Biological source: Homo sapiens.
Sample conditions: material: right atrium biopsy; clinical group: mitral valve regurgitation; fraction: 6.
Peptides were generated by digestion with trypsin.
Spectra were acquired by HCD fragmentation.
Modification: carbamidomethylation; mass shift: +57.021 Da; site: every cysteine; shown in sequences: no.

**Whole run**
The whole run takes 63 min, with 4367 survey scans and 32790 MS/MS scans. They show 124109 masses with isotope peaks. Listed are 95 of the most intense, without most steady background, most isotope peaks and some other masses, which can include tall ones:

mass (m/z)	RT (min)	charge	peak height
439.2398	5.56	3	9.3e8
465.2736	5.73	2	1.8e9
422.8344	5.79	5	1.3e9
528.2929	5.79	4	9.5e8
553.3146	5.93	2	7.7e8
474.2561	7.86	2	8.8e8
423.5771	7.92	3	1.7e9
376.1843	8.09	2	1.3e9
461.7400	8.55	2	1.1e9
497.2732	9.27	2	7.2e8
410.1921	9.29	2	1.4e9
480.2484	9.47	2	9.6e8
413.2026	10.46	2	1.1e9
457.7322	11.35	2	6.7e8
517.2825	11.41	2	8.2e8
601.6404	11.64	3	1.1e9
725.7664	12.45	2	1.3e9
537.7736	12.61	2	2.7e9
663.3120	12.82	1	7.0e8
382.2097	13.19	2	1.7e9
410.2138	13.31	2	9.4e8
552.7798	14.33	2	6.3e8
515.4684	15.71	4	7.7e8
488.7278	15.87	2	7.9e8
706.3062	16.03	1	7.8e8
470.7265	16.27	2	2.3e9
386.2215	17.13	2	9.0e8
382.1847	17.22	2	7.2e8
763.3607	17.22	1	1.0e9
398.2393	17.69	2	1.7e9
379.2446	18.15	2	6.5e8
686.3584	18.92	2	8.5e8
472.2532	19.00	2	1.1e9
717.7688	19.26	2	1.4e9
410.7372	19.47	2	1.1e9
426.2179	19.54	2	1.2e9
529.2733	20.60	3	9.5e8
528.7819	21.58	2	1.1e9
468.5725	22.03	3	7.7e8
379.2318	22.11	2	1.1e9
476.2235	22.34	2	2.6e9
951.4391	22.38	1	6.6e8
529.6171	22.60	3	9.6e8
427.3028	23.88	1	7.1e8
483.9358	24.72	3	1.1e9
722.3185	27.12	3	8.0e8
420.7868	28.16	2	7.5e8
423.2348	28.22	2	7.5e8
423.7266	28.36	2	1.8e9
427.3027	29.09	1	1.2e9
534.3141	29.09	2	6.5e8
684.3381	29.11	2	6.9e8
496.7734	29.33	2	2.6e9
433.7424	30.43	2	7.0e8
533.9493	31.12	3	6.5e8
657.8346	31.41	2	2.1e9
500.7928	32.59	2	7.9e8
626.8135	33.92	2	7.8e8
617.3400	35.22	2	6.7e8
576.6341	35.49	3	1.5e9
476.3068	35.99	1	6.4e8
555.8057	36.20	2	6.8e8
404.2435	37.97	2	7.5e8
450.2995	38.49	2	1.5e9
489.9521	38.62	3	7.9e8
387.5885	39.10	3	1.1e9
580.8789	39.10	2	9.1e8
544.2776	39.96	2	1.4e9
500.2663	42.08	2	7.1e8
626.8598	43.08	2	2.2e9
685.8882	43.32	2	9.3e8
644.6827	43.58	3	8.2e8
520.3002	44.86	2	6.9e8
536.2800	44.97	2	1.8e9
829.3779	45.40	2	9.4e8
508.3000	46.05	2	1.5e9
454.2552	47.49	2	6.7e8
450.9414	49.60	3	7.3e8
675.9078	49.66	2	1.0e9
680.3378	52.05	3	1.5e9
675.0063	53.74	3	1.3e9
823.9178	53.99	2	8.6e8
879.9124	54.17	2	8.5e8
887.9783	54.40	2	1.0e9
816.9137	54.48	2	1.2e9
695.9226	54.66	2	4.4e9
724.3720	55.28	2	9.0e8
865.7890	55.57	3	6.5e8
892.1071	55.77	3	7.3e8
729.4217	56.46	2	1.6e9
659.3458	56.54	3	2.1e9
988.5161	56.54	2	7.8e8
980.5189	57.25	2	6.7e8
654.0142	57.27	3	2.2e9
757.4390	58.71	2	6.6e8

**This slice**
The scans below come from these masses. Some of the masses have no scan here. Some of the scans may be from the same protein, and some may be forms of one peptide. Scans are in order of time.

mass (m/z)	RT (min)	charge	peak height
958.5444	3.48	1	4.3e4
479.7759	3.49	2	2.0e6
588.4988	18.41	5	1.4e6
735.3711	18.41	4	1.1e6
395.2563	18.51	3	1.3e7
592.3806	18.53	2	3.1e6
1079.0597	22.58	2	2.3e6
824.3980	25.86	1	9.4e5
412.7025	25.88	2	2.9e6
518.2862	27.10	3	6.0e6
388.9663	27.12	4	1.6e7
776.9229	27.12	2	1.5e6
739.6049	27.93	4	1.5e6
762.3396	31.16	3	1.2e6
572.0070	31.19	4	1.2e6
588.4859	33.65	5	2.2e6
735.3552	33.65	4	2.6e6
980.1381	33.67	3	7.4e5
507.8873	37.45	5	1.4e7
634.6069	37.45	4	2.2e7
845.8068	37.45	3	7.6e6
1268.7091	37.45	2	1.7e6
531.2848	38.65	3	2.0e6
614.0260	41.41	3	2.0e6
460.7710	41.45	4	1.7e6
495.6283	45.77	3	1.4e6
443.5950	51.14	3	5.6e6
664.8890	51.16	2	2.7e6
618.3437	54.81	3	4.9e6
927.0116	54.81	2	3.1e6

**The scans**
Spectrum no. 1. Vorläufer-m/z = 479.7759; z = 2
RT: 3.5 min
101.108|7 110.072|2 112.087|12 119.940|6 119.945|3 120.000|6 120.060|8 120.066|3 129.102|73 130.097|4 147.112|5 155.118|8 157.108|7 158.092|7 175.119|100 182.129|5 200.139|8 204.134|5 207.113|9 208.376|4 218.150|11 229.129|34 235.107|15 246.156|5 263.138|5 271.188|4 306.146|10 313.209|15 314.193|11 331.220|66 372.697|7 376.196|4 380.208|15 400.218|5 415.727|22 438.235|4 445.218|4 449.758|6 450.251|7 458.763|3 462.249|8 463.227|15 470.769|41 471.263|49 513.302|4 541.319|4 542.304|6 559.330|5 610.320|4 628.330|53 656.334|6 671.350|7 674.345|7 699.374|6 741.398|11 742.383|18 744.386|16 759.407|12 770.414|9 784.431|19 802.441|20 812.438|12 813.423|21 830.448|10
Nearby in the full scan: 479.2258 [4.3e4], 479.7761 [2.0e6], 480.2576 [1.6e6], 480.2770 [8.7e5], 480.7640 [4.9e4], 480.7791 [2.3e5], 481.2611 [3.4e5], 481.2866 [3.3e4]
Proposed peptide: KAAELDRR
How sure: very strong
Interpreted peaks:
101.108|7 [a1] 110.072|2 [?] 112.087|12 [imm R-NH3] 119.940|6 [?] 119.945|3 [?] 120.000|6 [?] 120.060|8 [?] 120.066|3 [?] 129.102|73 [?] 130.097|4 [?] 147.112|5 [?] 155.118|8 [?] 157.108|7 [y1-H2O] 158.092|7 [y1-NH3] 175.119|100 [y1] 182.129|5 [b2-H2O] 200.139|8 [b2] 204.134|5 [?] 207.113|9 [?] 208.376|4 [?] 218.150|11 [?] 229.129|34 [?] 235.107|15 [?] 246.156|5 [?] 263.138|5 [?] 271.188|4 [?] 306.146|10 [?] 313.209|15 [y2-H2O] 314.193|11 [y2-NH3] 331.220|66 [y2] 372.697|7 [?] 376.196|4 [?] 380.208|15 [y6²⁺] 400.218|5 [b4] 415.727|22 [y7²⁺] 438.235|4 [?] 445.218|4 [?] 449.758|6 [?] 450.251|7 [?] 458.763|3 [?] 462.249|8 [?] 463.227|15 [?] 470.769|41 [precursor-H2O²⁺] 471.263|49 [precursor-NH3²⁺] 513.302|4 [b5] 541.319|4 [y4-H2O] 542.304|6 [y4-NH3] 559.330|5 [y4] 610.320|4 [b6-H2O] 628.330|53 [b6] 656.334|6 [?] 671.350|7 [y5-NH3] 674.345|7 [?] 699.374|6 [?] 741.398|11 [y6-H2O] 742.383|18 [y6-NH3] 744.386|16 [?] 759.407|12 [y6] 770.414|9 [?] 784.431|19 [b7] 802.441|20 [?] 812.438|12 [y7-H2O] 813.423|21 [y7-NH3] 830.448|10 [y7]

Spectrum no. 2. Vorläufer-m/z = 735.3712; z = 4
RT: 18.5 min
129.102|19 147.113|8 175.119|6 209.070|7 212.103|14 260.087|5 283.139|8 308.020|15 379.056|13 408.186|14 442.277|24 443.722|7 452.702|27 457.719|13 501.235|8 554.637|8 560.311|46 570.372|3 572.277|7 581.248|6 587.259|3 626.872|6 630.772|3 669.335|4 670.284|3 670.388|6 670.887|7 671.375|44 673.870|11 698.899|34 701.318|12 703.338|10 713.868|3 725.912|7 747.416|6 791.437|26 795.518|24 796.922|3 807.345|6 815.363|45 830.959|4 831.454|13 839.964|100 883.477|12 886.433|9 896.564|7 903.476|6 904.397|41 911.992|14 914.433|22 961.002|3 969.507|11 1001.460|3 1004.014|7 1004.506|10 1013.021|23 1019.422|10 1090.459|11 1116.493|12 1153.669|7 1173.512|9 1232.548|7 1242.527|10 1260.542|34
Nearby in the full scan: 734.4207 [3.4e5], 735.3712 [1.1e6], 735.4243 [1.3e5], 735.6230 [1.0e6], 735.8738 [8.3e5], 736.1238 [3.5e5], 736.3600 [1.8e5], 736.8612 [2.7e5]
Proposed peptide: ANRTEENVSDGSPNAGSVEQTPKKPGLR
How sure: very strong
Interpreted peaks:
129.102|19 [?] 147.113|8 [?] 175.119|6 [y1] 209.070|7 [?] 212.103|14 [int(PN)] 260.087|5 [int(SDG)] 283.139|8 [int(PNA)] 308.020|15 [?] 379.056|13 [?] 408.186|14 [b7²⁺] 442.277|24 [y4] 443.722|7 [?] 452.702|27 [?] 457.719|13 [b8²⁺] 501.235|8 [b9²⁺] 554.637|8 [?] 560.311|46 [y16³⁺] 570.372|3 [y5] 572.277|7 [b5] 581.248|6 [?] 587.259|3 [b11²⁺] 626.872|6 [y11²⁺] 630.772|3 [b12²⁺] 669.335|4 [?] 670.284|3 [?] 670.388|6 [y12²⁺] 670.887|7 [y12²⁺+i] 671.375|44 [?] 673.870|11 [?] 698.899|34 [y13²⁺] 701.318|12 [b6] 703.338|10 [?] 713.868|3 [?] 725.912|7 [?] 747.416|6 [?] 791.437|26 [y15²⁺] 795.518|24 [y7] 796.922|3 [?] 807.345|6 [?] 815.363|45 [b7] 830.959|4 [y16-H2O²⁺] 831.454|13 [y16-NH3²⁺] 839.964|100 [y16²⁺] 883.477|12 [y17²⁺] 886.433|9 [a8] 896.564|7 [y8] 903.476|6 [y18-NH3²⁺] 904.397|41 [?] 911.992|14 [y18²⁺] 914.433|22 [b8] 961.002|3 [?] 969.507|11 [y19²⁺] 1001.460|3 [b9] 1004.014|7 [y20-H2O²⁺] 1004.506|10 [y20-NH3²⁺] 1013.021|23 [y20²⁺] 1019.422|10 [?] 1090.459|11 [?] 1116.493|12 [b10] 1153.669|7 [y10] 1173.512|9 [b11] 1232.548|7 [a12] 1242.527|10 [b12-H2O] 1260.542|34 [b12]

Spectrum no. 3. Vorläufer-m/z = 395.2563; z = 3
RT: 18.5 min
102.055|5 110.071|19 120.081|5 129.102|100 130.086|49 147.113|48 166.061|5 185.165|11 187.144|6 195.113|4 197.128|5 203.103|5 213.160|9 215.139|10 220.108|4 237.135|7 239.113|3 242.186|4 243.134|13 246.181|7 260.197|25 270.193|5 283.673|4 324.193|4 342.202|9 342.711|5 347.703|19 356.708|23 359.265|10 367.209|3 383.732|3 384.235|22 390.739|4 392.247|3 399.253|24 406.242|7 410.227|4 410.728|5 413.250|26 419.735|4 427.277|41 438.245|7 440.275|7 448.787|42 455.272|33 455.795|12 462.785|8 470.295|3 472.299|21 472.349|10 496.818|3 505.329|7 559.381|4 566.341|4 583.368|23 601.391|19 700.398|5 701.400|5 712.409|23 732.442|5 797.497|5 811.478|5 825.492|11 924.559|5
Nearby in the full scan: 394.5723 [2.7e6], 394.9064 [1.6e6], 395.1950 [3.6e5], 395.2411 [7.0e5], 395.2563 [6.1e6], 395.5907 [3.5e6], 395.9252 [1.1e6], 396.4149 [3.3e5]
Proposed peptide: RLNAKEIVLK
How sure: very strong
Interpreted peaks:
102.055|5 [imm E] 110.071|19 [?] 120.081|5 [?] 129.102|100 [y1-H2O] 130.086|49 [y1-NH3] 147.113|48 [y1] 166.061|5 [?] 185.165|11 [int(IV-CO)] 187.144|6 [?] 195.113|4 [?] 197.128|5 [?] 203.103|5 [?] 213.160|9 [int(IV)] 215.139|10 [int(EI-CO)] 220.108|4 [?] 237.135|7 [?] 239.113|3 [?] 242.186|4 [y2-H2O] 243.134|13 [int(EI)] 246.181|7 [?] 260.197|25 [y2] 270.193|5 [b2] 283.673|4 [b5-NH3²⁺] 324.193|4 [int(EIV-H2O)] 342.202|9 [int(EIV)] 342.711|5 [?] 347.703|19 [b6-H2O²⁺] 356.708|23 [b6²⁺] 359.265|10 [y3] 367.209|3 [b3-NH3] 383.732|3 [?] 384.235|22 [b3] 390.739|4 [?] 392.247|3 [?] 399.253|24 [?] 406.242|7 [?] 410.227|4 [?] 410.728|5 [?] 413.250|26 [b7²⁺] 419.735|4 [?] 427.277|41 [a4] 438.245|7 [b4-NH3] 440.275|7 [?] 448.787|42 [?] 455.272|33 [b4] 455.795|12 [?] 462.785|8 [b8²⁺] 470.295|3 [int(KEIV)] 472.299|21 [?] 472.349|10 [y4] 496.818|3 [?] 505.329|7 [y9-H2O²⁺] 559.381|4 [?] 566.341|4 [b5-NH3] 583.368|23 [b5] 601.391|19 [y5] 700.398|5 [?] 701.400|5 [?] 712.409|23 [b6] 732.442|5 [?] 797.497|5 [a7] 811.478|5 [?] 825.492|11 [b7] 924.559|5 [b8]

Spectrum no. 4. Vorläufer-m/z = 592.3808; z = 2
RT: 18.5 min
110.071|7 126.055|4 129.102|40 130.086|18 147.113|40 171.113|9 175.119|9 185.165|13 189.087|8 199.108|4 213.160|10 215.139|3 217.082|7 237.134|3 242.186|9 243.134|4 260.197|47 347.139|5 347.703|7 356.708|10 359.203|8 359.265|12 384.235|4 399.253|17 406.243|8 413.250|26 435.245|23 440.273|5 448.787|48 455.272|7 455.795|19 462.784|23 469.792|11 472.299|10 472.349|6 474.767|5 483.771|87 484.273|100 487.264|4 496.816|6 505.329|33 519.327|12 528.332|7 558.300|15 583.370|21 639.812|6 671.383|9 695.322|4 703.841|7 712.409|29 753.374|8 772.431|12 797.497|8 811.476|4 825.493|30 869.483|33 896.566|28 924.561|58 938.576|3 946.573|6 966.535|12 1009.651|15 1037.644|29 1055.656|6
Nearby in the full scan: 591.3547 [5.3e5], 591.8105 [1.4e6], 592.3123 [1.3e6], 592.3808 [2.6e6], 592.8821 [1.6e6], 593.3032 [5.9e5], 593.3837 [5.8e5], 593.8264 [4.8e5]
The same neutral mass as scan 3, in a different charge state and at about the same time. Recurring here: that scan's b7, b7²⁺, b8, b8²⁺, y1, y2, y3 and y4.
Proposed peptide: RLNAKEIVLK
How sure: very strong
Interpreted peaks:
110.071|7 [?] 126.055|4 [?] 129.102|40 [y1-H2O] 130.086|18 [y1-NH3] 147.113|40 [y1] 171.113|9 [?] 175.119|9 [?] 185.165|13 [int(IV-CO)] 189.087|8 [?] 199.108|4 [?] 213.160|10 [int(IV)] 215.139|3 [int(EI-CO)] 217.082|7 [?] 237.134|3 [?] 242.186|9 [y2-H2O] 243.134|4 [int(EI)] 260.197|47 [y2] 347.139|5 [?] 347.703|7 [b6-H2O²⁺] 356.708|10 [b6²⁺] 359.203|8 [?] 359.265|12 [y3] 384.235|4 [b3] 399.253|17 [?] 406.243|8 [?] 413.250|26 [b7²⁺] 435.245|23 [?] 440.273|5 [?] 448.787|48 [?] 455.272|7 [b4] 455.795|19 [?] 462.784|23 [b8²⁺] 469.792|11 [?] 472.299|10 [?] 472.349|6 [y4] 474.767|5 [?] 483.771|87 [?] 484.273|100 [?] 487.264|4 [?] 496.816|6 [?] 505.329|33 [?] 519.327|12 [b9²⁺] 528.332|7 [?] 558.300|15 [?] 583.370|21 [b5] 639.812|6 [?] 671.383|9 [?] 695.322|4 [?] 703.841|7 [?] 712.409|29 [b6] 753.374|8 [?] 772.431|12 [?] 797.497|8 [a7] 811.476|4 [?] 825.493|30 [b7] 869.483|33 [?] 896.566|28 [a8] 924.561|58 [b8] 938.576|3 [?] 946.573|6 [?] 966.535|12 [?] 1009.651|15 [a9] 1037.644|29 [b9] 1055.656|6 [?]
Likely interfering peptide: SEPPTLAQPSR, 2+, precursor 591.81. Ions: y1 175.119, b2 217.082, y3 359.203, y4 487.264, y5 558.300, y6 671.383, y7 772.431, y8 869.483, y9 966.535

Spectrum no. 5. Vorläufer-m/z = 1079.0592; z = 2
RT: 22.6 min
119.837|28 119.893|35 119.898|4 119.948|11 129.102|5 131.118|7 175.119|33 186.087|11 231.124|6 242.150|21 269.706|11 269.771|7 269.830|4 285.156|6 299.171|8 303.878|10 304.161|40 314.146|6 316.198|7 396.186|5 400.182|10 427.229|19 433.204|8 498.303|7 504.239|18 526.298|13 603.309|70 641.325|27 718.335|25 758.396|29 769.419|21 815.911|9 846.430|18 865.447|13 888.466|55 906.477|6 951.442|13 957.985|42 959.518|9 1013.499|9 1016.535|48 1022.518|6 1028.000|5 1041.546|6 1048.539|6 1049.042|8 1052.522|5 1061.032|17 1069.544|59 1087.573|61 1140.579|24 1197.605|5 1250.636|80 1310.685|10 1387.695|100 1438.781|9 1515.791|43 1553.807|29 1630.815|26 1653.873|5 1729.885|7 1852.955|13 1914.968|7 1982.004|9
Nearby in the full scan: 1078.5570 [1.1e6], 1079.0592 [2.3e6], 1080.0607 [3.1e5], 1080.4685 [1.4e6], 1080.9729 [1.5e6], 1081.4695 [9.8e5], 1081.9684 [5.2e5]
Proposed peptide: LQGQVDKHYAGLKDVAEER as its M+1 isotope
How sure: very strong
Interpreted peaks:
119.837|28 [?] 119.893|35 [?] 119.898|4 [?] 119.948|11 [?] 129.102|5 [?] 131.118|7 [?] 175.119|33 [y1] 186.087|11 [int(QG)] 231.124|6 [?] 242.150|21 [b2] 269.706|11 [?] 269.771|7 [?] 269.830|4 [?] 285.156|6 [int(GQV)] 299.171|8 [b3] 303.878|10 [?] 304.161|40 [y2] 314.146|6 [int(QGQ)] 316.198|7 [?] 396.186|5 [?] 400.182|10 [int(GQVD)] 427.229|19 [b4] 433.204|8 [y3] 498.303|7 [a5] 504.239|18 [y4] 526.298|13 [b5] 603.309|70 [y5] 641.325|27 [b6] 718.335|25 [y6] 758.396|29 [y13²⁺] 769.419|21 [b7] 815.911|9 [y14²⁺] 846.430|18 [y7] 865.447|13 [y15²⁺] 888.466|55 [b8-H2O] 906.477|6 [b8] 951.442|13 [?] 957.985|42 [y17²⁺] 959.518|9 [y8] 1013.499|9 [y18-NH3²⁺] 1016.535|48 [y9] 1022.518|6 [?] 1028.000|5 [?] 1041.546|6 [a9] 1048.539|6 [?] 1049.042|8 [?] 1052.522|5 [b9-NH3] 1061.032|17 [?] 1069.544|59 [b9] 1087.573|61 [y10] 1140.579|24 [b10] 1197.605|5 [b11] 1250.636|80 [y11] 1310.685|10 [b12] 1387.695|100 [y12] 1438.781|9 [b13] 1515.791|43 [y13] 1553.807|29 [b14] 1630.815|26 [y14] 1653.873|5 [?] 1729.885|7 [y15] 1852.955|13 [b17] 1914.968|7 [y17] 1982.004|9 [b18]

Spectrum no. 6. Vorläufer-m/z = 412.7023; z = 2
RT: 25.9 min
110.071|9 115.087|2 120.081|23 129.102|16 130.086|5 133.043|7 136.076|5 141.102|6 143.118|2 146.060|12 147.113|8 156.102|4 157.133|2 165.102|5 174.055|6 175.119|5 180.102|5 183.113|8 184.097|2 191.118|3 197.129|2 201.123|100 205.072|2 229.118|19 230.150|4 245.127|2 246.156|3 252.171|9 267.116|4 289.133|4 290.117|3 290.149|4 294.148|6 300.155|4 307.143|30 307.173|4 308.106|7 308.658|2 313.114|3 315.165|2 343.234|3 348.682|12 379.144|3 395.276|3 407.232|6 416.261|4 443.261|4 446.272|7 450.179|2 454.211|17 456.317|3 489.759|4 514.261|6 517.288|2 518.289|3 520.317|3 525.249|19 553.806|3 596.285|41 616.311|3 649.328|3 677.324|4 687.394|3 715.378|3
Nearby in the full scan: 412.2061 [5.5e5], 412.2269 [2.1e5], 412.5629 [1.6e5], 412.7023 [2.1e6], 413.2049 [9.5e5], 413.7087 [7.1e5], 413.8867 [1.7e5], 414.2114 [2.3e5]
Proposed peptide: DLAAFCK
How sure: very strong
Interpreted peaks:
110.071|9 [?] 115.087|2 [?] 120.081|23 [imm F] 129.102|16 [y1-H2O] 130.086|5 [y1-NH3] 133.043|7 [imm C(cam)] 136.076|5 [?] 141.102|6 [?] 143.118|2 [?] 146.060|12 [?] 147.113|8 [y1] 156.102|4 [?] 157.133|2 [?] 165.102|5 [?] 174.055|6 [?] 175.119|5 [?] 180.102|5 [?] 183.113|8 [?] 184.097|2 [?] 191.118|3 [?] 197.129|2 [?] 201.123|100 [a2] 205.072|2 [?] 229.118|19 [b2] 230.150|4 [?] 245.127|2 [?] 246.156|3 [?] 252.171|9 [?] 267.116|4 [?] 289.133|4 [y2-H2O] 290.117|3 [y2-NH3] 290.149|4 [int(AAF)] 294.148|6 [?] 300.155|4 [b3] 307.143|30 [y2] 307.173|4 [?] 308.106|7 [int(FC)] 308.658|2 [?] 313.114|3 [?] 315.165|2 [?] 343.234|3 [?] 348.682|12 [?] 379.144|3 [int(AFC)] 395.276|3 [?] 407.232|6 [?] 416.261|4 [?] 443.261|4 [?] 446.272|7 [?] 450.179|2 [int(AAFC)] 454.211|17 [y3] 456.317|3 [?] 489.759|4 [?] 514.261|6 [?] 517.288|2 [?] 518.289|3 [?] 520.317|3 [?] 525.249|19 [y4] 553.806|3 [?] 596.285|41 [y5] 616.311|3 [?] 649.328|3 [?] 677.324|4 [?] 687.394|3 [?] 715.378|3 [?]

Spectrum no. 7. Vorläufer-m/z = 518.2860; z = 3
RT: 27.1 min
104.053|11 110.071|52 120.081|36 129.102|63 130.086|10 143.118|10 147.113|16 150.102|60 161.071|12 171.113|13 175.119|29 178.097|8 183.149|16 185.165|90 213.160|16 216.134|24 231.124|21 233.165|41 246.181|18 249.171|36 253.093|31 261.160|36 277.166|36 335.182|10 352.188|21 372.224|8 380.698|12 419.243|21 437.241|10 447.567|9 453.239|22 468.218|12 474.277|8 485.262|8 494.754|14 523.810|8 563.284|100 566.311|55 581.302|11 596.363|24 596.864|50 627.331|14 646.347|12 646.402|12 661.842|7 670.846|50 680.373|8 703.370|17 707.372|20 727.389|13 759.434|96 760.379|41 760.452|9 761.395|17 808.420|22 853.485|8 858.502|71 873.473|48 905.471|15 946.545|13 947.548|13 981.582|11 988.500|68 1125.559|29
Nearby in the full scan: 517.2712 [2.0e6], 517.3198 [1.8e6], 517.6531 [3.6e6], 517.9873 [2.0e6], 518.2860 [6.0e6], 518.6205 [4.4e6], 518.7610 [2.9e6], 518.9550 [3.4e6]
Proposed peptide: VISKHDLGHFMLR
How sure: very strong
Interpreted peaks:
104.053|11 [imm M] 110.071|52 [imm H] 120.081|36 [imm F] 129.102|63 [?] 130.086|10 [?] 143.118|10 [int(LG-CO)] 147.113|16 [?] 150.102|60 [?] 161.071|12 [?] 171.113|13 [int(LG)] 175.119|29 [y1] 178.097|8 [?] 183.149|16 [?] 185.165|90 [a2] 213.160|16 [b2] 216.134|24 [int(SK)] 231.124|21 [?] 233.165|41 [?] 246.181|18 [?] 249.171|36 [?] 253.093|31 [int(HD)] 261.160|36 [?] 277.166|36 [?] 335.182|10 [?] 352.188|21 [y5²⁺] 372.224|8 [?] 380.698|12 [y6²⁺] 419.243|21 [y3] 437.241|10 [y7²⁺] 447.567|9 [y11³⁺] 453.239|22 [?] 468.218|12 [int(SKHD)] 474.277|8 [?] 485.262|8 [b9-H2O²⁺] 494.754|14 [y8²⁺] 523.810|8 [?] 563.284|100 [y9²⁺] 566.311|55 [y4] 581.302|11 [?] 596.363|24 [?] 596.864|50 [?] 627.331|14 [y10²⁺] 646.347|12 [?] 646.402|12 [?] 661.842|7 [y11-H2O²⁺] 670.846|50 [y11²⁺] 680.373|8 [b6] 703.370|17 [y5] 707.372|20 [?] 727.389|13 [y12²⁺] 759.434|96 [?] 760.379|41 [?] 760.452|9 [?] 761.395|17 [?] 808.420|22 [?] 853.485|8 [?] 858.502|71 [?] 873.473|48 [y7] 905.471|15 [?] 946.545|13 [?] 947.548|13 [?] 981.582|11 [?] 988.500|68 [y8] 1125.559|29 [y9]

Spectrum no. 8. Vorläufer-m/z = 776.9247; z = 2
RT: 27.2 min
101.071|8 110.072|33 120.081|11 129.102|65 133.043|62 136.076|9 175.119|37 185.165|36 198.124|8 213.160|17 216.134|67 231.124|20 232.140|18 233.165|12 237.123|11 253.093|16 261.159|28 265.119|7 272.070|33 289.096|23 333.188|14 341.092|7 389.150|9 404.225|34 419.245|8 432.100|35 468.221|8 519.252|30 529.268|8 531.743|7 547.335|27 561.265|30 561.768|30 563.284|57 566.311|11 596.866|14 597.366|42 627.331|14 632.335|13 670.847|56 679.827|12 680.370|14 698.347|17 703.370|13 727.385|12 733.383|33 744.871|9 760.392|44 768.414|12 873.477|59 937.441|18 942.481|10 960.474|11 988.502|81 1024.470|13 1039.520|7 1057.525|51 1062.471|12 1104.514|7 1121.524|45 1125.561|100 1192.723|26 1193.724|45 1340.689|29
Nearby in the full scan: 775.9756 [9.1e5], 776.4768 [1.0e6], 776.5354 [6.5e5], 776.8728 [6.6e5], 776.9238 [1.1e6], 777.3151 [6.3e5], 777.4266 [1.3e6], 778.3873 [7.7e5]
Same neutral mass as scan 7, at another charge and at about the same time. The peaks in common include that scan's y5, y7, y8, y9, y9²⁺, y10²⁺, y11²⁺ and y12²⁺.
Proposed peptide: VISKHDLGHFMLR
How sure: very strong
Interpreted peaks:
101.071|8 [?] 110.072|33 [imm H] 120.081|11 [imm F] 129.102|65 [?] 133.043|62 [?] 136.076|9 [?] 175.119|37 [y1] 185.165|36 [a2] 198.124|8 [int(SK-H2O)] 213.160|17 [b2] 216.134|67 [int(SK)] 231.124|20 [?] 232.140|18 [?] 233.165|12 [?] 237.123|11 [?] 253.093|16 [int(HD)] 261.159|28 [?] 265.119|7 [?] 272.070|33 [?] 289.096|23 [?] 333.188|14 [?] 341.092|7 [?] 389.150|9 [?] 404.225|34 [?] 419.245|8 [y3] 432.100|35 [?] 468.221|8 [int(SKHD)] 519.252|30 [?] 529.268|8 [?] 531.743|7 [?] 547.335|27 [b5-H2O] 561.265|30 [?] 561.768|30 [?] 563.284|57 [y9²⁺] 566.311|11 [y4] 596.866|14 [?] 597.366|42 [?] 627.331|14 [y10²⁺] 632.335|13 [?] 670.847|56 [y11²⁺] 679.827|12 [?] 680.370|14 [b6] 698.347|17 [?] 703.370|13 [y5] 727.385|12 [y12²⁺] 733.383|33 [?] 744.871|9 [?] 760.392|44 [y6] 768.414|12 [precursor-NH3²⁺] 873.477|59 [y7] 937.441|18 [?] 942.481|10 [?] 960.474|11 [?] 988.502|81 [y8] 1024.470|13 [?] 1039.520|7 [?] 1057.525|51 [?] 1062.471|12 [?] 1104.514|7 [?] 1121.524|45 [?] 1125.561|100 [y9] 1192.723|26 [?] 1193.724|45 [?] 1340.689|29 [y11]

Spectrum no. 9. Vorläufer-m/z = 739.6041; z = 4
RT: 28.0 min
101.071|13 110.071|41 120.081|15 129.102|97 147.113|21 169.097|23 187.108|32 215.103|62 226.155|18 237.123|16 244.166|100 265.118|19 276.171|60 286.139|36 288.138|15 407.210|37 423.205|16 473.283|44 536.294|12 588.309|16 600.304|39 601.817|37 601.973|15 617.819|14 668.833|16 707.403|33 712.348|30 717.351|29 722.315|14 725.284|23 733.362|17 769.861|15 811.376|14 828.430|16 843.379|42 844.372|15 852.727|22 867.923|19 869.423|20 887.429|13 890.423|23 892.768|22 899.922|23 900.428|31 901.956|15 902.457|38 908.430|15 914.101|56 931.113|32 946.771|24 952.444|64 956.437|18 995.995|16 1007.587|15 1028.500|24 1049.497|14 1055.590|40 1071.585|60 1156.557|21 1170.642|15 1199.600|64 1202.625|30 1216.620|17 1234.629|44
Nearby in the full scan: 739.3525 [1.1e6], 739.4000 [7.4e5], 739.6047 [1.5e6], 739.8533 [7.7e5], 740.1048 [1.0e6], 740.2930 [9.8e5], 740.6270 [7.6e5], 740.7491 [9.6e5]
Proposed peptide: VDALERESQQLM[Oxidation]DSHPEQKEDIGQR as its M+1 isotope
How sure: very strong
Interpreted peaks:
101.071|13 [imm Q] 110.071|41 [imm H] 120.081|15 [?] 129.102|97 [?] 147.113|21 [?] 169.097|23 [?] 187.108|32 [a2] 215.103|62 [b2] 226.155|18 [?] 237.123|16 [?] 244.166|100 [?] 265.118|19 [?] 276.171|60 [?] 286.139|36 [b3] 288.138|15 [?] 407.210|37 [b7²⁺] 423.205|16 [?] 473.283|44 [y4] 536.294|12 [?] 588.309|16 [y5] 600.304|39 [y10²⁺] 601.817|37 [?] 601.973|15 [?] 617.819|14 [?] 668.833|16 [y11²⁺] 707.403|33 [?] 712.348|30 [y12²⁺] 717.351|29 [y6] 722.315|14 [?] 725.284|23 [?] 733.362|17 [?] 769.861|15 [y13²⁺] 811.376|14 [y14-CH4SO²⁺] 828.430|16 [?] 843.379|42 [y14²⁺] 844.372|15 [?] 852.727|22 [y21³⁺] 867.923|19 [y15-CH4SO²⁺] 869.423|20 [?] 887.429|13 [?] 890.423|23 [y22³⁺] 892.768|22 [?] 899.922|23 [y15²⁺] 900.428|31 [y15²⁺+i] 901.956|15 [?] 902.457|38 [?] 908.430|15 [?] 914.101|56 [y23³⁺] 931.113|32 [?] 946.771|24 [?] 952.444|64 [y24³⁺] 956.437|18 [?] 995.995|16 [?] 1007.587|15 [?] 1028.500|24 [b9] 1049.497|14 [?] 1055.590|40 [?] 1071.585|60 [?] 1156.557|21 [b10] 1170.642|15 [?] 1199.600|64 [y10] 1202.625|30 [?] 1216.620|17 [?] 1234.629|44 [?]

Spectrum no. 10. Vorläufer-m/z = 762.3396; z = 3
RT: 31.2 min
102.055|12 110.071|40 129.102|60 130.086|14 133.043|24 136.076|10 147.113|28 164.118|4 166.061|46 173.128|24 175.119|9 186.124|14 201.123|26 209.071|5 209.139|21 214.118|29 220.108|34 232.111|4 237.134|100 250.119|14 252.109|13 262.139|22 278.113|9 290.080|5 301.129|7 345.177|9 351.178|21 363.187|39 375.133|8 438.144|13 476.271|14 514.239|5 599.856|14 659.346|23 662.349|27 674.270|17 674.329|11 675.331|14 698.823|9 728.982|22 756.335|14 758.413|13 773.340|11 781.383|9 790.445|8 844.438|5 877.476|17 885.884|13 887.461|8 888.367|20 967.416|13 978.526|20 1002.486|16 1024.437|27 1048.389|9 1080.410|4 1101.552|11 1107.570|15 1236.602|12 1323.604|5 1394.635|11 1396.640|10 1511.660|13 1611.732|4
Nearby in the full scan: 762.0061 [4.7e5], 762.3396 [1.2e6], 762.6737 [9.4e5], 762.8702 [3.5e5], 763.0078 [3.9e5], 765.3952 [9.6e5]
Proposed peptide: VHNYCVDCEETSKWITDK as its M+1 isotope
How sure: very strong
Interpreted peaks:
102.055|12 [imm E] 110.071|40 [imm H] 129.102|60 [y1-H2O] 130.086|14 [y1-NH3] 133.043|24 [imm C(cam)] 136.076|10 [imm Y] 147.113|28 [y1] 164.118|4 [?] 166.061|46 [?] 173.128|24 [?] 175.119|9 [?] 186.124|14 [?] 201.123|26 [?] 209.071|5 [?] 209.139|21 [a2] 214.118|29 [?] 220.108|34 [?] 232.111|4 [?] 237.134|100 [b2] 250.119|14 [int(NY-CO)] 252.109|13 [int(HN)] 262.139|22 [y2] 278.113|9 [int(NY)] 290.080|5 [int(CE)] 301.129|7 [?] 345.177|9 [y3-H2O] 351.178|21 [b3] 363.187|39 [y3] 375.133|8 [int(CVD)] 438.144|13 [int(NYC)] 476.271|14 [y4] 514.239|5 [b4] 599.856|14 [?] 659.346|23 [?] 662.349|27 [y5] 674.270|17 [b5] 674.329|11 [?] 675.331|14 [?] 698.823|9 [y11²⁺] 728.982|22 [y17³⁺] 756.335|14 [y12²⁺] 758.413|13 [?] 773.340|11 [b6] 781.383|9 [?] 790.445|8 [y6] 844.438|5 [?] 877.476|17 [y7] 885.884|13 [y14²⁺] 887.461|8 [?] 888.367|20 [b7] 967.416|13 [y15²⁺] 978.526|20 [y8] 1002.486|16 [?] 1024.437|27 [y16²⁺] 1048.389|9 [b8] 1080.410|4 [?] 1101.552|11 [?] 1107.570|15 [y9] 1236.602|12 [y10] 1323.604|5 [?] 1394.635|11 [?] 1396.640|10 [y11] 1511.660|13 [y12] 1611.732|4 [?]

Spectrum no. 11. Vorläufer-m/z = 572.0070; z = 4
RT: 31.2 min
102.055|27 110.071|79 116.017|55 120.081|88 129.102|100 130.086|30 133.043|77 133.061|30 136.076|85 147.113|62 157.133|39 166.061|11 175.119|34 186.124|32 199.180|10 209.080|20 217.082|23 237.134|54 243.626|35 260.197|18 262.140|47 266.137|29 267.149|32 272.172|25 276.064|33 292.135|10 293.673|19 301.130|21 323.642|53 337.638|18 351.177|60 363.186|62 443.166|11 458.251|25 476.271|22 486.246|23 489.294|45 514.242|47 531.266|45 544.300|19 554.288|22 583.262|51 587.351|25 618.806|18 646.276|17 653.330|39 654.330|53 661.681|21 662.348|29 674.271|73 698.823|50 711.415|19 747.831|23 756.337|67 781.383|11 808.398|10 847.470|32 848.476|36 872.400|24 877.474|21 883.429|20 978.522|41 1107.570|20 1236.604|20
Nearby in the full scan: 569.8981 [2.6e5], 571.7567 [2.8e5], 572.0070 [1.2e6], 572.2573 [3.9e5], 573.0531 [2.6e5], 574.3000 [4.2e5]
Proposed peptide: VHNYCVDCEETSKWITDK as its M+1 isotope
How sure: very strong
Interpreted peaks:
102.055|27 [imm E] 110.071|79 [imm H] 116.017|55 [?] 120.081|88 [?] 129.102|100 [y1-H2O] 130.086|30 [y1-NH3] 133.043|77 [imm C(cam)] 133.061|30 [?] 136.076|85 [imm Y] 147.113|62 [y1] 157.133|39 [?] 166.061|11 [?] 175.119|34 [?] 186.124|32 [?] 199.180|10 [?] 209.080|20 [?] 217.082|23 [int(TD)] 237.134|54 [b2] 243.626|35 [?] 260.197|18 [?] 262.140|47 [y2] 266.137|29 [?] 267.149|32 [?] 272.172|25 [?] 276.064|33 [int(DC)] 292.135|10 [?] 293.673|19 [?] 301.130|21 [?] 323.642|53 [?] 337.638|18 [b5²⁺] 351.177|60 [b3] 363.186|62 [y3] 443.166|11 [?] 458.251|25 [?] 476.271|22 [y4] 486.246|23 [a4] 489.294|45 [?] 514.242|47 [b4] 531.266|45 [?] 544.300|19 [?] 554.288|22 [y9²⁺] 583.262|51 [?] 587.351|25 [?] 618.806|18 [y10²⁺] 646.276|17 [a5] 653.330|39 [?] 654.330|53 [?] 661.681|21 [?] 662.348|29 [y5] 674.271|73 [b5] 698.823|50 [y11²⁺] 711.415|19 [?] 747.831|23 [?] 756.337|67 [y12²⁺] 781.383|11 [?] 808.398|10 [?] 847.470|32 [?] 848.476|36 [?] 872.400|24 [?] 877.474|21 [y7] 883.429|20 [?] 978.522|41 [y8] 1107.570|20 [y9] 1236.604|20 [y10]

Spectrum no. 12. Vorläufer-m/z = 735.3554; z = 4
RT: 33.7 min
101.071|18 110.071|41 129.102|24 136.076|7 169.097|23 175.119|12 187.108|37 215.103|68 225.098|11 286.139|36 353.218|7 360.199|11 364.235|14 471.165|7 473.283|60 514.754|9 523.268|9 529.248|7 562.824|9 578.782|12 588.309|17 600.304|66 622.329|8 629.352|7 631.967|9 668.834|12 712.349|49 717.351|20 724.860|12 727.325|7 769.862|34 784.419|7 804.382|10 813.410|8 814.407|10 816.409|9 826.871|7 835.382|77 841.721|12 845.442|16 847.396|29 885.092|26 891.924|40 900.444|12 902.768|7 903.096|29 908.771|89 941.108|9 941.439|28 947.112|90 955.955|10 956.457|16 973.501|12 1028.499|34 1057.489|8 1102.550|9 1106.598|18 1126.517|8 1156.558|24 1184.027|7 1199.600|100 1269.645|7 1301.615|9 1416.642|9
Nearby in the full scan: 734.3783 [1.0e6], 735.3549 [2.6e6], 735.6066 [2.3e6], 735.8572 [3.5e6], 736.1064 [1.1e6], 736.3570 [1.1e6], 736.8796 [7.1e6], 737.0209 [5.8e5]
Proposed peptide: VDALERESQQLMDSHPEQKEDIGQR
How sure: very strong
Interpreted peaks:
101.071|18 [imm Q] 110.071|41 [imm H] 129.102|24 [?] 136.076|7 [?] 169.097|23 [?] 175.119|12 [y1] 187.108|37 [a2] 215.103|68 [b2] 225.098|11 [int(SH)] 286.139|36 [b3] 353.218|7 [?] 360.199|11 [y3] 364.235|14 [?] 471.165|7 [int(MDSH)] 473.283|60 [y4] 514.754|9 [b9²⁺] 523.268|9 [?] 529.248|7 [?] 562.824|9 [?] 578.782|12 [b10²⁺] 588.309|17 [y5] 600.304|66 [y10²⁺] 622.329|8 [?] 629.352|7 [?] 631.967|9 [?] 668.834|12 [y11²⁺] 712.349|49 [y12²⁺] 717.351|20 [y6] 724.860|12 [?] 727.325|7 [int(PEQKED)] 769.862|34 [y13²⁺] 784.419|7 [?] 804.382|10 [y20³⁺] 813.410|8 [b7] 814.407|10 [?] 816.409|9 [?] 826.871|7 [y14-NH3²⁺] 835.382|77 [y14²⁺] 841.721|12 [?] 845.442|16 [y7] 847.396|29 [y21³⁺] 885.092|26 [y22³⁺] 891.924|40 [y15²⁺] 900.444|12 [b8] 902.768|7 [?] 903.096|29 [?] 908.771|89 [y23³⁺] 941.108|9 [?] 941.439|28 [?] 947.112|90 [y24³⁺] 955.955|10 [y16²⁺] 956.457|16 [y16²⁺+i] 973.501|12 [y8] 1028.499|34 [b9] 1057.489|8 [?] 1102.550|9 [y9] 1106.598|18 [?] 1126.517|8 [?] 1156.558|24 [b10] 1184.027|7 [?] 1199.600|100 [y10] 1269.645|7 [b11] 1301.615|9 [?] 1416.642|9 [?]

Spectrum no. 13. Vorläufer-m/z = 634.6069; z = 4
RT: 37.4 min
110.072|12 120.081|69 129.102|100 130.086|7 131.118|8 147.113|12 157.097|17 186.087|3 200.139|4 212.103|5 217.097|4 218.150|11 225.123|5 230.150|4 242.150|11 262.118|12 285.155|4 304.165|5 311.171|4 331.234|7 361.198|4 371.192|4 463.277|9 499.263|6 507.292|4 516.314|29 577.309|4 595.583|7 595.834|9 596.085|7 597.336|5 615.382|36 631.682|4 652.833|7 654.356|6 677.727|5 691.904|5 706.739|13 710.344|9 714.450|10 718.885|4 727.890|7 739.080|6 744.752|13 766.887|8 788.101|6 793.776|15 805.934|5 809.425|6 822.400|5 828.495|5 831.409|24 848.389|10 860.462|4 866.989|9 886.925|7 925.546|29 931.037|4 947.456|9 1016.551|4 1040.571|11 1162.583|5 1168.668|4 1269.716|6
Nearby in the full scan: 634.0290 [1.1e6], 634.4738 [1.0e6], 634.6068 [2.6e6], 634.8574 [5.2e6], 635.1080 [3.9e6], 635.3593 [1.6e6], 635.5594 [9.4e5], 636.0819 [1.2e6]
Proposed peptide: GVFNSGLKGGVHLTKDPNVVGQLAK
How sure: very strong
Interpreted peaks:
110.072|12 [imm H] 120.081|69 [imm F] 129.102|100 [a2] 130.086|7 [y1-NH3] 131.118|8 [?] 147.113|12 [y1] 157.097|17 [b2] 186.087|3 [int(GQ)] 200.139|4 [y2-H2O] 212.103|5 [int(PN)] 217.097|4 [?] 218.150|11 [y2] 225.123|5 [?] 230.150|4 [y4²⁺] 242.150|11 [int(QL)] 262.118|12 [int(FN)] 285.155|4 [int(VGQ)] 304.165|5 [b3] 311.171|4 [int(PNV)] 331.234|7 [y3] 361.198|4 [?] 371.192|4 [?] 463.277|9 [y9²⁺] 499.263|6 [?] 507.292|4 [y14³⁺] 516.314|29 [y5] 577.309|4 [b12²⁺] 595.583|7 [y23⁴⁺] 595.834|9 [y23⁴⁺+i] 596.085|7 [y23⁴⁺+2i] 597.336|5 [?] 615.382|36 [y6] 631.682|4 [?] 652.833|7 [?] 654.356|6 [?] 677.727|5 [y20³⁺] 691.904|5 [y13²⁺] 706.739|13 [y21³⁺] 710.344|9 [?] 714.450|10 [y7] 718.885|4 [?] 727.890|7 [?] 739.080|6 [?] 744.752|13 [y22³⁺] 766.887|8 [?] 788.101|6 [?] 793.776|15 [y23³⁺] 805.934|5 [b16²⁺] 809.425|6 [?] 822.400|5 [?] 828.495|5 [y8] 831.409|24 [?] 848.389|10 [?] 860.462|4 [b9] 866.989|9 [y17²⁺] 886.925|7 [?] 925.546|29 [y9] 931.037|4 [y18²⁺] 947.456|9 [?] 1016.551|4 [b11] 1040.571|11 [y10] 1162.583|5 [?] 1168.668|4 [y11] 1269.716|6 [y12]

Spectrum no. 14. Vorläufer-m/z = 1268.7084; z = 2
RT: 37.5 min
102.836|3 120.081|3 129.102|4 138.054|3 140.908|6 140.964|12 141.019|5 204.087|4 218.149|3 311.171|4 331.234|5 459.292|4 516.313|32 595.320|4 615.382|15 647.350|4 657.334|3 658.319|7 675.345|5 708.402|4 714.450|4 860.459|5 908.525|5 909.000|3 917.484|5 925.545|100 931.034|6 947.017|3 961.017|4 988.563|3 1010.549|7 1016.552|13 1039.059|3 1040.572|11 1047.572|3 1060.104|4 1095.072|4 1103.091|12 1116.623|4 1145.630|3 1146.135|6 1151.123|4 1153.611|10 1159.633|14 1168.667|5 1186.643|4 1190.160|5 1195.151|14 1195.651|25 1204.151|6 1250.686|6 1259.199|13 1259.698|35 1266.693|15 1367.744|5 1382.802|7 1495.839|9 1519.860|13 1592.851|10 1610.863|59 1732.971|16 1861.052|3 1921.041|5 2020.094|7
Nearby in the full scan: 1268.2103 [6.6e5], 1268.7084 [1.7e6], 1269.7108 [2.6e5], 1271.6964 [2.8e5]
Proposed peptide: GVFNSGLKGGVHLTKDPNVVGQLAK as its M+1 isotope
How sure: very strong
Interpreted peaks:
102.836|3 [?] 120.081|3 [imm F] 129.102|4 [a2] 138.054|3 [?] 140.908|6 [?] 140.964|12 [?] 141.019|5 [?] 204.087|4 [?] 218.149|3 [y2] 311.171|4 [int(PNV)] 331.234|5 [y3] 459.292|4 [y4] 516.313|32 [y5] 595.320|4 [int(PNVVGQ)] 615.382|15 [y6] 647.350|4 [a7] 657.334|3 [b7-H2O] 658.319|7 [b7-NH3] 675.345|5 [b7] 708.402|4 [?] 714.450|4 [y7] 860.459|5 [b9] 908.525|5 [y9-NH3] 909.000|3 [?] 917.484|5 [b10] 925.545|100 [y9] 931.034|6 [y18²⁺] 947.017|3 [?] 961.017|4 [b19²⁺] 988.563|3 [a11] 1010.549|7 [b20²⁺] 1016.552|13 [b11] 1039.059|3 [b21²⁺] 1040.572|11 [y10] 1047.572|3 [?] 1060.104|4 [?] 1095.072|4 [?] 1103.091|12 [b22²⁺] 1116.623|4 [y22²⁺] 1145.630|3 [?] 1146.135|6 [?] 1151.123|4 [b23-NH3²⁺] 1153.611|10 [b12] 1159.633|14 [b23²⁺] 1168.667|5 [y11] 1186.643|4 [b24-NH3²⁺] 1190.160|5 [y23²⁺] 1195.151|14 [b24²⁺] 1195.651|25 [b24²⁺+i] 1204.151|6 [?] 1250.686|6 [?] 1259.199|13 [precursor-H2O²⁺] 1259.698|35 [precursor-NH3²⁺] 1266.693|15 [b13] 1367.744|5 [b14] 1382.802|7 [y13] 1495.839|9 [b15] 1519.860|13 [y14] 1592.851|10 [b16-H2O] 1610.863|59 [b16] 1732.971|16 [y17] 1861.052|3 [y18] 1921.041|5 [b19] 2020.094|7 [b20]

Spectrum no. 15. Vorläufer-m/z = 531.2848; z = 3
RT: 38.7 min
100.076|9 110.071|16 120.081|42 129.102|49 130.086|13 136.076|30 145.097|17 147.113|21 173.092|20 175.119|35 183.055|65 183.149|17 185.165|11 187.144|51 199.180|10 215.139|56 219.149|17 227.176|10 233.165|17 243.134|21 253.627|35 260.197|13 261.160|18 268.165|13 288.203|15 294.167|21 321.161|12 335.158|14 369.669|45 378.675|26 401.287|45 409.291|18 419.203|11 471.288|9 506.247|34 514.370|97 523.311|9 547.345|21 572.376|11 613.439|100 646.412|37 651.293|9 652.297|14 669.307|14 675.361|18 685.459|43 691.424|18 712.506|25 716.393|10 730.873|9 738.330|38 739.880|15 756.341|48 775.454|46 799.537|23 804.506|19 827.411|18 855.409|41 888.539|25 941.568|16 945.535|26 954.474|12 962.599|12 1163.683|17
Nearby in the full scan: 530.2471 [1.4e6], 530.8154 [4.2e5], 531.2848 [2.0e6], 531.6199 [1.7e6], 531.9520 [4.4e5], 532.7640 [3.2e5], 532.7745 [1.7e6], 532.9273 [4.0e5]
Proposed peptide: LENMYHLFQLKR
How sure: very strong
Interpreted peaks:
100.076|9 [?] 110.071|16 [imm H] 120.081|42 [imm F] 129.102|49 [?] 130.086|13 [?] 136.076|30 [imm Y] 145.097|17 [?] 147.113|21 [?] 173.092|20 [?] 175.119|35 [y1] 183.055|65 [?] 183.149|17 [?] 185.165|11 [?] 187.144|51 [?] 199.180|10 [?] 215.139|56 [a2] 219.149|17 [?] 227.176|10 [?] 233.165|17 [?] 243.134|21 [b2] 253.627|35 [?] 260.197|13 [?] 261.160|18 [?] 268.165|13 [?] 288.203|15 [?] 294.167|21 [?] 321.161|12 [?] 335.158|14 [?] 369.669|45 [?] 378.675|26 [?] 401.287|45 [?] 409.291|18 [?] 419.203|11 [?] 471.288|9 [y7²⁺] 506.247|34 [?] 514.370|97 [?] 523.311|9 [?] 547.345|21 [?] 572.376|11 [?] 613.439|100 [?] 646.412|37 [?] 651.293|9 [?] 652.297|14 [?] 669.307|14 [?] 675.361|18 [y10²⁺] 685.459|43 [?] 691.424|18 [y5] 712.506|25 [?] 716.393|10 [?] 730.873|9 [y11-H2O²⁺] 738.330|38 [?] 739.880|15 [y11²⁺] 756.341|48 [?] 775.454|46 [?] 799.537|23 [?] 804.506|19 [y6] 827.411|18 [?] 855.409|41 [?] 888.539|25 [?] 941.568|16 [y7] 945.535|26 [?] 954.474|12 [?] 962.599|12 [?] 1163.683|17 [?]
Likely interfering peptide: ATLEVSSIIK, 2+, precursor 530.82. Ions: y1 147.113, b2 173.092, y2 260.197, y5 547.345, y6 646.412, y7 775.454, y8 888.539

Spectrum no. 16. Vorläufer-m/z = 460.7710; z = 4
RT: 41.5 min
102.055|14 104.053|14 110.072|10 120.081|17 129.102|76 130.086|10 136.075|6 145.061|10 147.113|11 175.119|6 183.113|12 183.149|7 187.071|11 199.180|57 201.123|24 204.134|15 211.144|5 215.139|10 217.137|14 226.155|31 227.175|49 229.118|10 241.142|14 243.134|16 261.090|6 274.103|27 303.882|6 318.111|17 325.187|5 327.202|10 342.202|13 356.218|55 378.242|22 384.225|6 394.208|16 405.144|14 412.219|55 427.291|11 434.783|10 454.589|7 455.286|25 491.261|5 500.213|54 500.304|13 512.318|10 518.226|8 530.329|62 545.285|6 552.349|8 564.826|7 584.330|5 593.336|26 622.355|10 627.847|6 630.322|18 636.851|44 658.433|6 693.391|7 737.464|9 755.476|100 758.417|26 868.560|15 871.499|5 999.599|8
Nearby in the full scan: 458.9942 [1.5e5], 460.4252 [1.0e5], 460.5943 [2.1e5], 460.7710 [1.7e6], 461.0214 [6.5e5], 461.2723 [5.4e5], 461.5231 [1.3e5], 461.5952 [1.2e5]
Proposed peptide: LLEVLSGEMLPKPTKGK
How sure: very strong
Interpreted peaks:
102.055|14 [imm E] 104.053|14 [imm M] 110.072|10 [?] 120.081|17 [?] 129.102|76 [y1-H2O] 130.086|10 [y1-NH3] 136.075|6 [?] 145.061|10 [int(SG)] 147.113|11 [y1] 175.119|6 [?] 183.113|12 [int(LS-H2O)] 183.149|7 [int(LP-CO)] 187.071|11 [int(GE)] 199.180|57 [a2] 201.123|24 [int(LS)] 204.134|15 [y2] 211.144|5 [int(LP)] 215.139|10 [int(LE-CO)] 217.137|14 [?] 226.155|31 [int(PK)] 227.175|49 [b2] 229.118|10 [int(EV)] 241.142|14 [?] 243.134|16 [int(LE)] 261.090|6 [int(EM)] 274.103|27 [int(SGE)] 303.882|6 [?] 318.111|17 [int(GEM)] 325.187|5 [?] 327.202|10 [int(KPT)] 342.202|13 [int(LEV)] 356.218|55 [b3] 378.242|22 [y7²⁺] 384.225|6 [int(PTKG)] 394.208|16 [?] 405.144|14 [int(SGEM)] 412.219|55 [?] 427.291|11 [a4] 434.783|10 [y8²⁺] 454.589|7 [?] 455.286|25 [b4] 491.261|5 [?] 500.213|54 [?] 500.304|13 [y9²⁺] 512.318|10 [y5-H2O] 518.226|8 [?] 530.329|62 [y5] 545.285|6 [?] 552.349|8 [int(PKPTK)] 564.826|7 [y10²⁺] 584.330|5 [y11-H2O²⁺] 593.336|26 [y11²⁺] 622.355|10 [?] 627.847|6 [y12-H2O²⁺] 630.322|18 [?] 636.851|44 [y12²⁺] 658.433|6 [?] 693.391|7 [y13²⁺] 737.464|9 [y7-H2O] 755.476|100 [y7] 758.417|26 [?] 868.560|15 [y8] 871.499|5 [?] 999.599|8 [y9]

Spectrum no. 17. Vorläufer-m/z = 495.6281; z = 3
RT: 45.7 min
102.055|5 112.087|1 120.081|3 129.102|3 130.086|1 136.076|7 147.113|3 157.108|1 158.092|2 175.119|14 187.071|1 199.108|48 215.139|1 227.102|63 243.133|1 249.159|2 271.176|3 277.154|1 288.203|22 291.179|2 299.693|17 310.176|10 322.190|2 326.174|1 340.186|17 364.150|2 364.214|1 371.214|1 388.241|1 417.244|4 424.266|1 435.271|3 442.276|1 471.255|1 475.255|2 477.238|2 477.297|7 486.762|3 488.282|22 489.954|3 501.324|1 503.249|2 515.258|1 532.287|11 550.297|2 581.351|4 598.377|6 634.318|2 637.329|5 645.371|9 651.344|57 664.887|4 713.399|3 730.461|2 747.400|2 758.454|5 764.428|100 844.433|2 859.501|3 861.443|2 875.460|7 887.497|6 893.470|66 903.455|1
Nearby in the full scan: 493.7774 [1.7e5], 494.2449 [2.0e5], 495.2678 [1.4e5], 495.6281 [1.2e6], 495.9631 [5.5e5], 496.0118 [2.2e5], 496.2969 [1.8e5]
Proposed peptide: RFLDLLEPLGRR
How sure: very strong
Interpreted peaks:
102.055|5 [imm E] 112.087|1 [imm R-NH3] 120.081|3 [imm F] 129.102|3 [?] 130.086|1 [?] 136.076|7 [?] 147.113|3 [?] 157.108|1 [y1-H2O] 158.092|2 [y1-NH3] 175.119|14 [y1] 187.071|1 [?] 199.108|48 [?] 215.139|1 [?] 227.102|63 [?] 243.133|1 [?] 249.159|2 [?] 271.176|3 [?] 277.154|1 [?] 288.203|22 [?] 291.179|2 [y5-NH3²⁺] 299.693|17 [y5²⁺] 310.176|10 [?] 322.190|2 [?] 326.174|1 [?] 340.186|17 [?] 364.150|2 [?] 364.214|1 [y6²⁺] 371.214|1 [y3-NH3] 388.241|1 [y3] 417.244|4 [?] 424.266|1 [?] 435.271|3 [?] 442.276|1 [?] 471.255|1 [?] 475.255|2 [?] 477.238|2 [?] 477.297|7 [y8²⁺] 486.762|3 [?] 488.282|22 [?] 489.954|3 [precursor-NH3³⁺] 501.324|1 [y4] 503.249|2 [?] 515.258|1 [b4-NH3] 532.287|11 [b4] 550.297|2 [?] 581.351|4 [y5-NH3] 598.377|6 [y5] 634.318|2 [?] 637.329|5 [?] 645.371|9 [b5] 651.344|57 [?] 664.887|4 [y11²⁺] 713.399|3 [?] 730.461|2 [a6] 747.400|2 [?] 758.454|5 [b6] 764.428|100 [?] 844.433|2 [?] 859.501|3 [a7] 861.443|2 [?] 875.460|7 [?] 887.497|6 [b7] 893.470|66 [?] 903.455|1 [?]

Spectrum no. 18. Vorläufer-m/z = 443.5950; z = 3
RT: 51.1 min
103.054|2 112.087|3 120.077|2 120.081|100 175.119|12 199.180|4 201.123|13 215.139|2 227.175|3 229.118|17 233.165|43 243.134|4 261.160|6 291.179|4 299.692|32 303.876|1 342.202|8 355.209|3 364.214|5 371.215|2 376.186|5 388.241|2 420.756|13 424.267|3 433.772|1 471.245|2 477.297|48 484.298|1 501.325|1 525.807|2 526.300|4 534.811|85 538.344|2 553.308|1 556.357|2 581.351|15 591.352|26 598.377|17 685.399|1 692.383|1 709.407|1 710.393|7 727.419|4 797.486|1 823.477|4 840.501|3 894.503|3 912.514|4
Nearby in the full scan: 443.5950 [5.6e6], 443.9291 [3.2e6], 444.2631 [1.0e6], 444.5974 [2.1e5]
Against scan 17, the neutral mass is about 156.10 Da lighter. Recurring here: scan 17's y1, y3, y4, y5, y5²⁺, y6²⁺ and y8²⁺. Moved by the same mass: scan 17's b4 to 376.186 (b3 here).
Proposed peptide: FLDLLEPLGRR
How sure: very strong
Interpreted peaks:
103.054|2 [?] 112.087|3 [imm R-NH3] 120.077|2 [?] 120.081|100 [imm F] 175.119|12 [y1] 199.180|4 [int(LL-CO)] 201.123|13 [int(LD-CO)] 215.139|2 [int(LE-CO)] 227.175|3 [int(LL)] 229.118|17 [int(LD)] 233.165|43 [a2] 243.134|4 [int(LE)] 261.160|6 [b2] 291.179|4 [y5-NH3²⁺] 299.692|32 [y5²⁺] 303.876|1 [?] 342.202|8 [int(LDL)] 355.209|3 [y6-H2O²⁺] 364.214|5 [y6²⁺] 371.215|2 [y3-NH3] 376.186|5 [b3] 388.241|2 [y3] 420.756|13 [y7²⁺] 424.267|3 [int(PLGR)] 433.772|1 [?] 471.245|2 [int(DLLE)] 477.297|48 [y8²⁺] 484.298|1 [y4-NH3] 501.325|1 [y4] 525.807|2 [y9-H2O²⁺] 526.300|4 [y9-NH3²⁺] 534.811|85 [y9²⁺] 538.344|2 [?] 553.308|1 [?] 556.357|2 [?] 581.351|15 [y5-NH3] 591.352|26 [y10²⁺] 598.377|17 [y5] 685.399|1 [?] 692.383|1 [?] 709.407|1 [y6-H2O] 710.393|7 [y6-NH3] 727.419|4 [y6] 797.486|1 [?] 823.477|4 [y7-NH3] 840.501|3 [y7] 894.503|3 [?] 912.514|4 [?]

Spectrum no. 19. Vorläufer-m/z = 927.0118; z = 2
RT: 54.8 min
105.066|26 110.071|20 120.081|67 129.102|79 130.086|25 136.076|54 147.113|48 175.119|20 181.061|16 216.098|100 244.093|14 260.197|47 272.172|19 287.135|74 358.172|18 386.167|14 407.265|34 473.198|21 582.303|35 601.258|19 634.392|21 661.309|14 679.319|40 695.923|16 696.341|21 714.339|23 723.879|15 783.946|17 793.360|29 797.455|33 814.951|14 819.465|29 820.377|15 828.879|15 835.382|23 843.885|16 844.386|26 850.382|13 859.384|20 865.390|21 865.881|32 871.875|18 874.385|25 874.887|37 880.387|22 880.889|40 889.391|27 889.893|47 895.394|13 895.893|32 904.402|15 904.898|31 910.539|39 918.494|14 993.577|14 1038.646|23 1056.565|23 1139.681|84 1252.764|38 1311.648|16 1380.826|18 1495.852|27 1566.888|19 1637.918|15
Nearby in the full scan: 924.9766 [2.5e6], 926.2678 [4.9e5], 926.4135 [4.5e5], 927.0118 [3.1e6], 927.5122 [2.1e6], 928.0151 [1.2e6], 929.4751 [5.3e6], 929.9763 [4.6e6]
Proposed peptide: SQAADQITKLYNLFLK
How sure: very strong
Interpreted peaks:
105.066|26 [?] 110.071|20 [?] 120.081|67 [imm F] 129.102|79 [y1-H2O] 130.086|25 [y1-NH3] 136.076|54 [imm Y] 147.113|48 [y1] 175.119|20 [?] 181.061|16 [?] 216.098|100 [b2] 244.093|14 [int(DQ)] 260.197|47 [y2] 272.172|19 [?] 287.135|74 [b3] 358.172|18 [b4] 386.167|14 [int(QAAD)] 407.265|34 [y3] 473.198|21 [b5] 582.303|35 [?] 601.258|19 [b6] 634.392|21 [y5] 661.309|14 [?] 679.319|40 [?] 695.923|16 [?] 696.341|21 [?] 714.339|23 [b7] 723.879|15 [b13²⁺] 783.946|17 [y13²⁺] 793.360|29 [?] 797.455|33 [y6] 814.951|14 [?] 819.465|29 [y14²⁺] 820.377|15 [?] 828.879|15 [?] 835.382|23 [?] 843.885|16 [?] 844.386|26 [?] 850.382|13 [?] 859.384|20 [?] 865.390|21 [?] 865.881|32 [?] 871.875|18 [?] 874.385|25 [?] 874.887|37 [?] 880.387|22 [?] 880.889|40 [?] 889.391|27 [?] 889.893|47 [?] 895.394|13 [?] 895.893|32 [?] 904.402|15 [?] 904.898|31 [?] 910.539|39 [y7] 918.494|14 [precursor-NH3²⁺] 993.577|14 [?] 1038.646|23 [?] 1056.565|23 [b10] 1139.681|84 [y9] 1252.764|38 [y10] 1311.648|16 [?] 1380.826|18 [y11] 1495.852|27 [y12] 1566.888|19 [y13] 1637.918|15 [y14]

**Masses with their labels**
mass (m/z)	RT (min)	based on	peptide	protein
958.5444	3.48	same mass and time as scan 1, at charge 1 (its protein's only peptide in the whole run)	KAAELDRR	SCAMP1 (rests on one peptide)
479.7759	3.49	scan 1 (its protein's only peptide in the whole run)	KAAELDRR	SCAMP1 (rests on one peptide)
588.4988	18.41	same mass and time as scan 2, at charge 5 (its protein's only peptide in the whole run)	ANRTEENVSDGSPNAGSVEQTPKKPGLR	CDKN1B (rests on one peptide)
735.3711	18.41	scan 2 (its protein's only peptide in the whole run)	ANRTEENVSDGSPNAGSVEQTPKKPGLR	CDKN1B (rests on one peptide)
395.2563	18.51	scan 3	RLNAKEIVLK	SUCLG2
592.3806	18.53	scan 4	RLNAKEIVLK	SUCLG2
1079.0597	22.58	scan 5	LQGQVDKHYAGLKDVAEER as its M+1 isotope	SPTB
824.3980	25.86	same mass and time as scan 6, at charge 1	DLAAFCK	SPTB
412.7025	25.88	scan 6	DLAAFCK	SPTB
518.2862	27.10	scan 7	VISKHDLGHFMLR	BLVRB
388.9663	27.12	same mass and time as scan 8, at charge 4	VISKHDLGHFMLR	BLVRB
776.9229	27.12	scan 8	VISKHDLGHFMLR	BLVRB
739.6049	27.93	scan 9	VDALERESQQLM[Oxidation]DSHPEQKEDIGQR as its M+1 isotope	SPTB
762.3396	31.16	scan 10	VHNYCVDCEETSKWITDK as its M+1 isotope	SPTB
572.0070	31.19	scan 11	VHNYCVDCEETSKWITDK as its M+1 isotope	SPTB
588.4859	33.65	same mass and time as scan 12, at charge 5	VDALERESQQLMDSHPEQKEDIGQR	SPTB
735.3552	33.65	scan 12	VDALERESQQLMDSHPEQKEDIGQR	SPTB
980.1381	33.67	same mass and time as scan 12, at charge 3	VDALERESQQLMDSHPEQKEDIGQR	SPTB
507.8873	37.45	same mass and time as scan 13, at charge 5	GVFNSGLKGGVHLTKDPNVVGQLAK	SUCLG2
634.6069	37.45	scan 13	GVFNSGLKGGVHLTKDPNVVGQLAK	SUCLG2
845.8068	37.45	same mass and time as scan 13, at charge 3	GVFNSGLKGGVHLTKDPNVVGQLAK	SUCLG2
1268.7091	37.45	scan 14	GVFNSGLKGGVHLTKDPNVVGQLAK as its M+1 isotope	SUCLG2
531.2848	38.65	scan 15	LENMYHLFQLKR	SPTB
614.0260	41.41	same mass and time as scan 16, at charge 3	LLEVLSGEMLPKPTKGK	SPTB
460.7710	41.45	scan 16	LLEVLSGEMLPKPTKGK	SPTB
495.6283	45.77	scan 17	RFLDLLEPLGRR	SPTB
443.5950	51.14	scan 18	FLDLLEPLGRR	SPTB
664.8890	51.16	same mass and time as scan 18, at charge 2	FLDLLEPLGRR	SPTB
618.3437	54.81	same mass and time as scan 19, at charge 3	SQAADQITKLYNLFLK	SUCLG2
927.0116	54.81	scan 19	SQAADQITKLYNLFLK	SUCLG2

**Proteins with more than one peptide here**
- Scans 3, 4, 13, 14 and 19: 3 peptides of Succinate--CoA ligase [GDP-forming] subunit beta, mitochondrial (SUCLG2, Q96I99). These scans cover residues 74-83, 94-118 and 219-234 of its 432 residues.
- Scans 5, 6, 9, 10, 11, 12, 15, 16, 17 and 18: 8 peptides of Spectrin beta chain, erythrocytic (SPTB, P11277). These scans cover residues 91-107, 730-736, 956-973, 1011-1035, 1459-1470, 1664-1682 and 1686-1697 of its 2137 residues.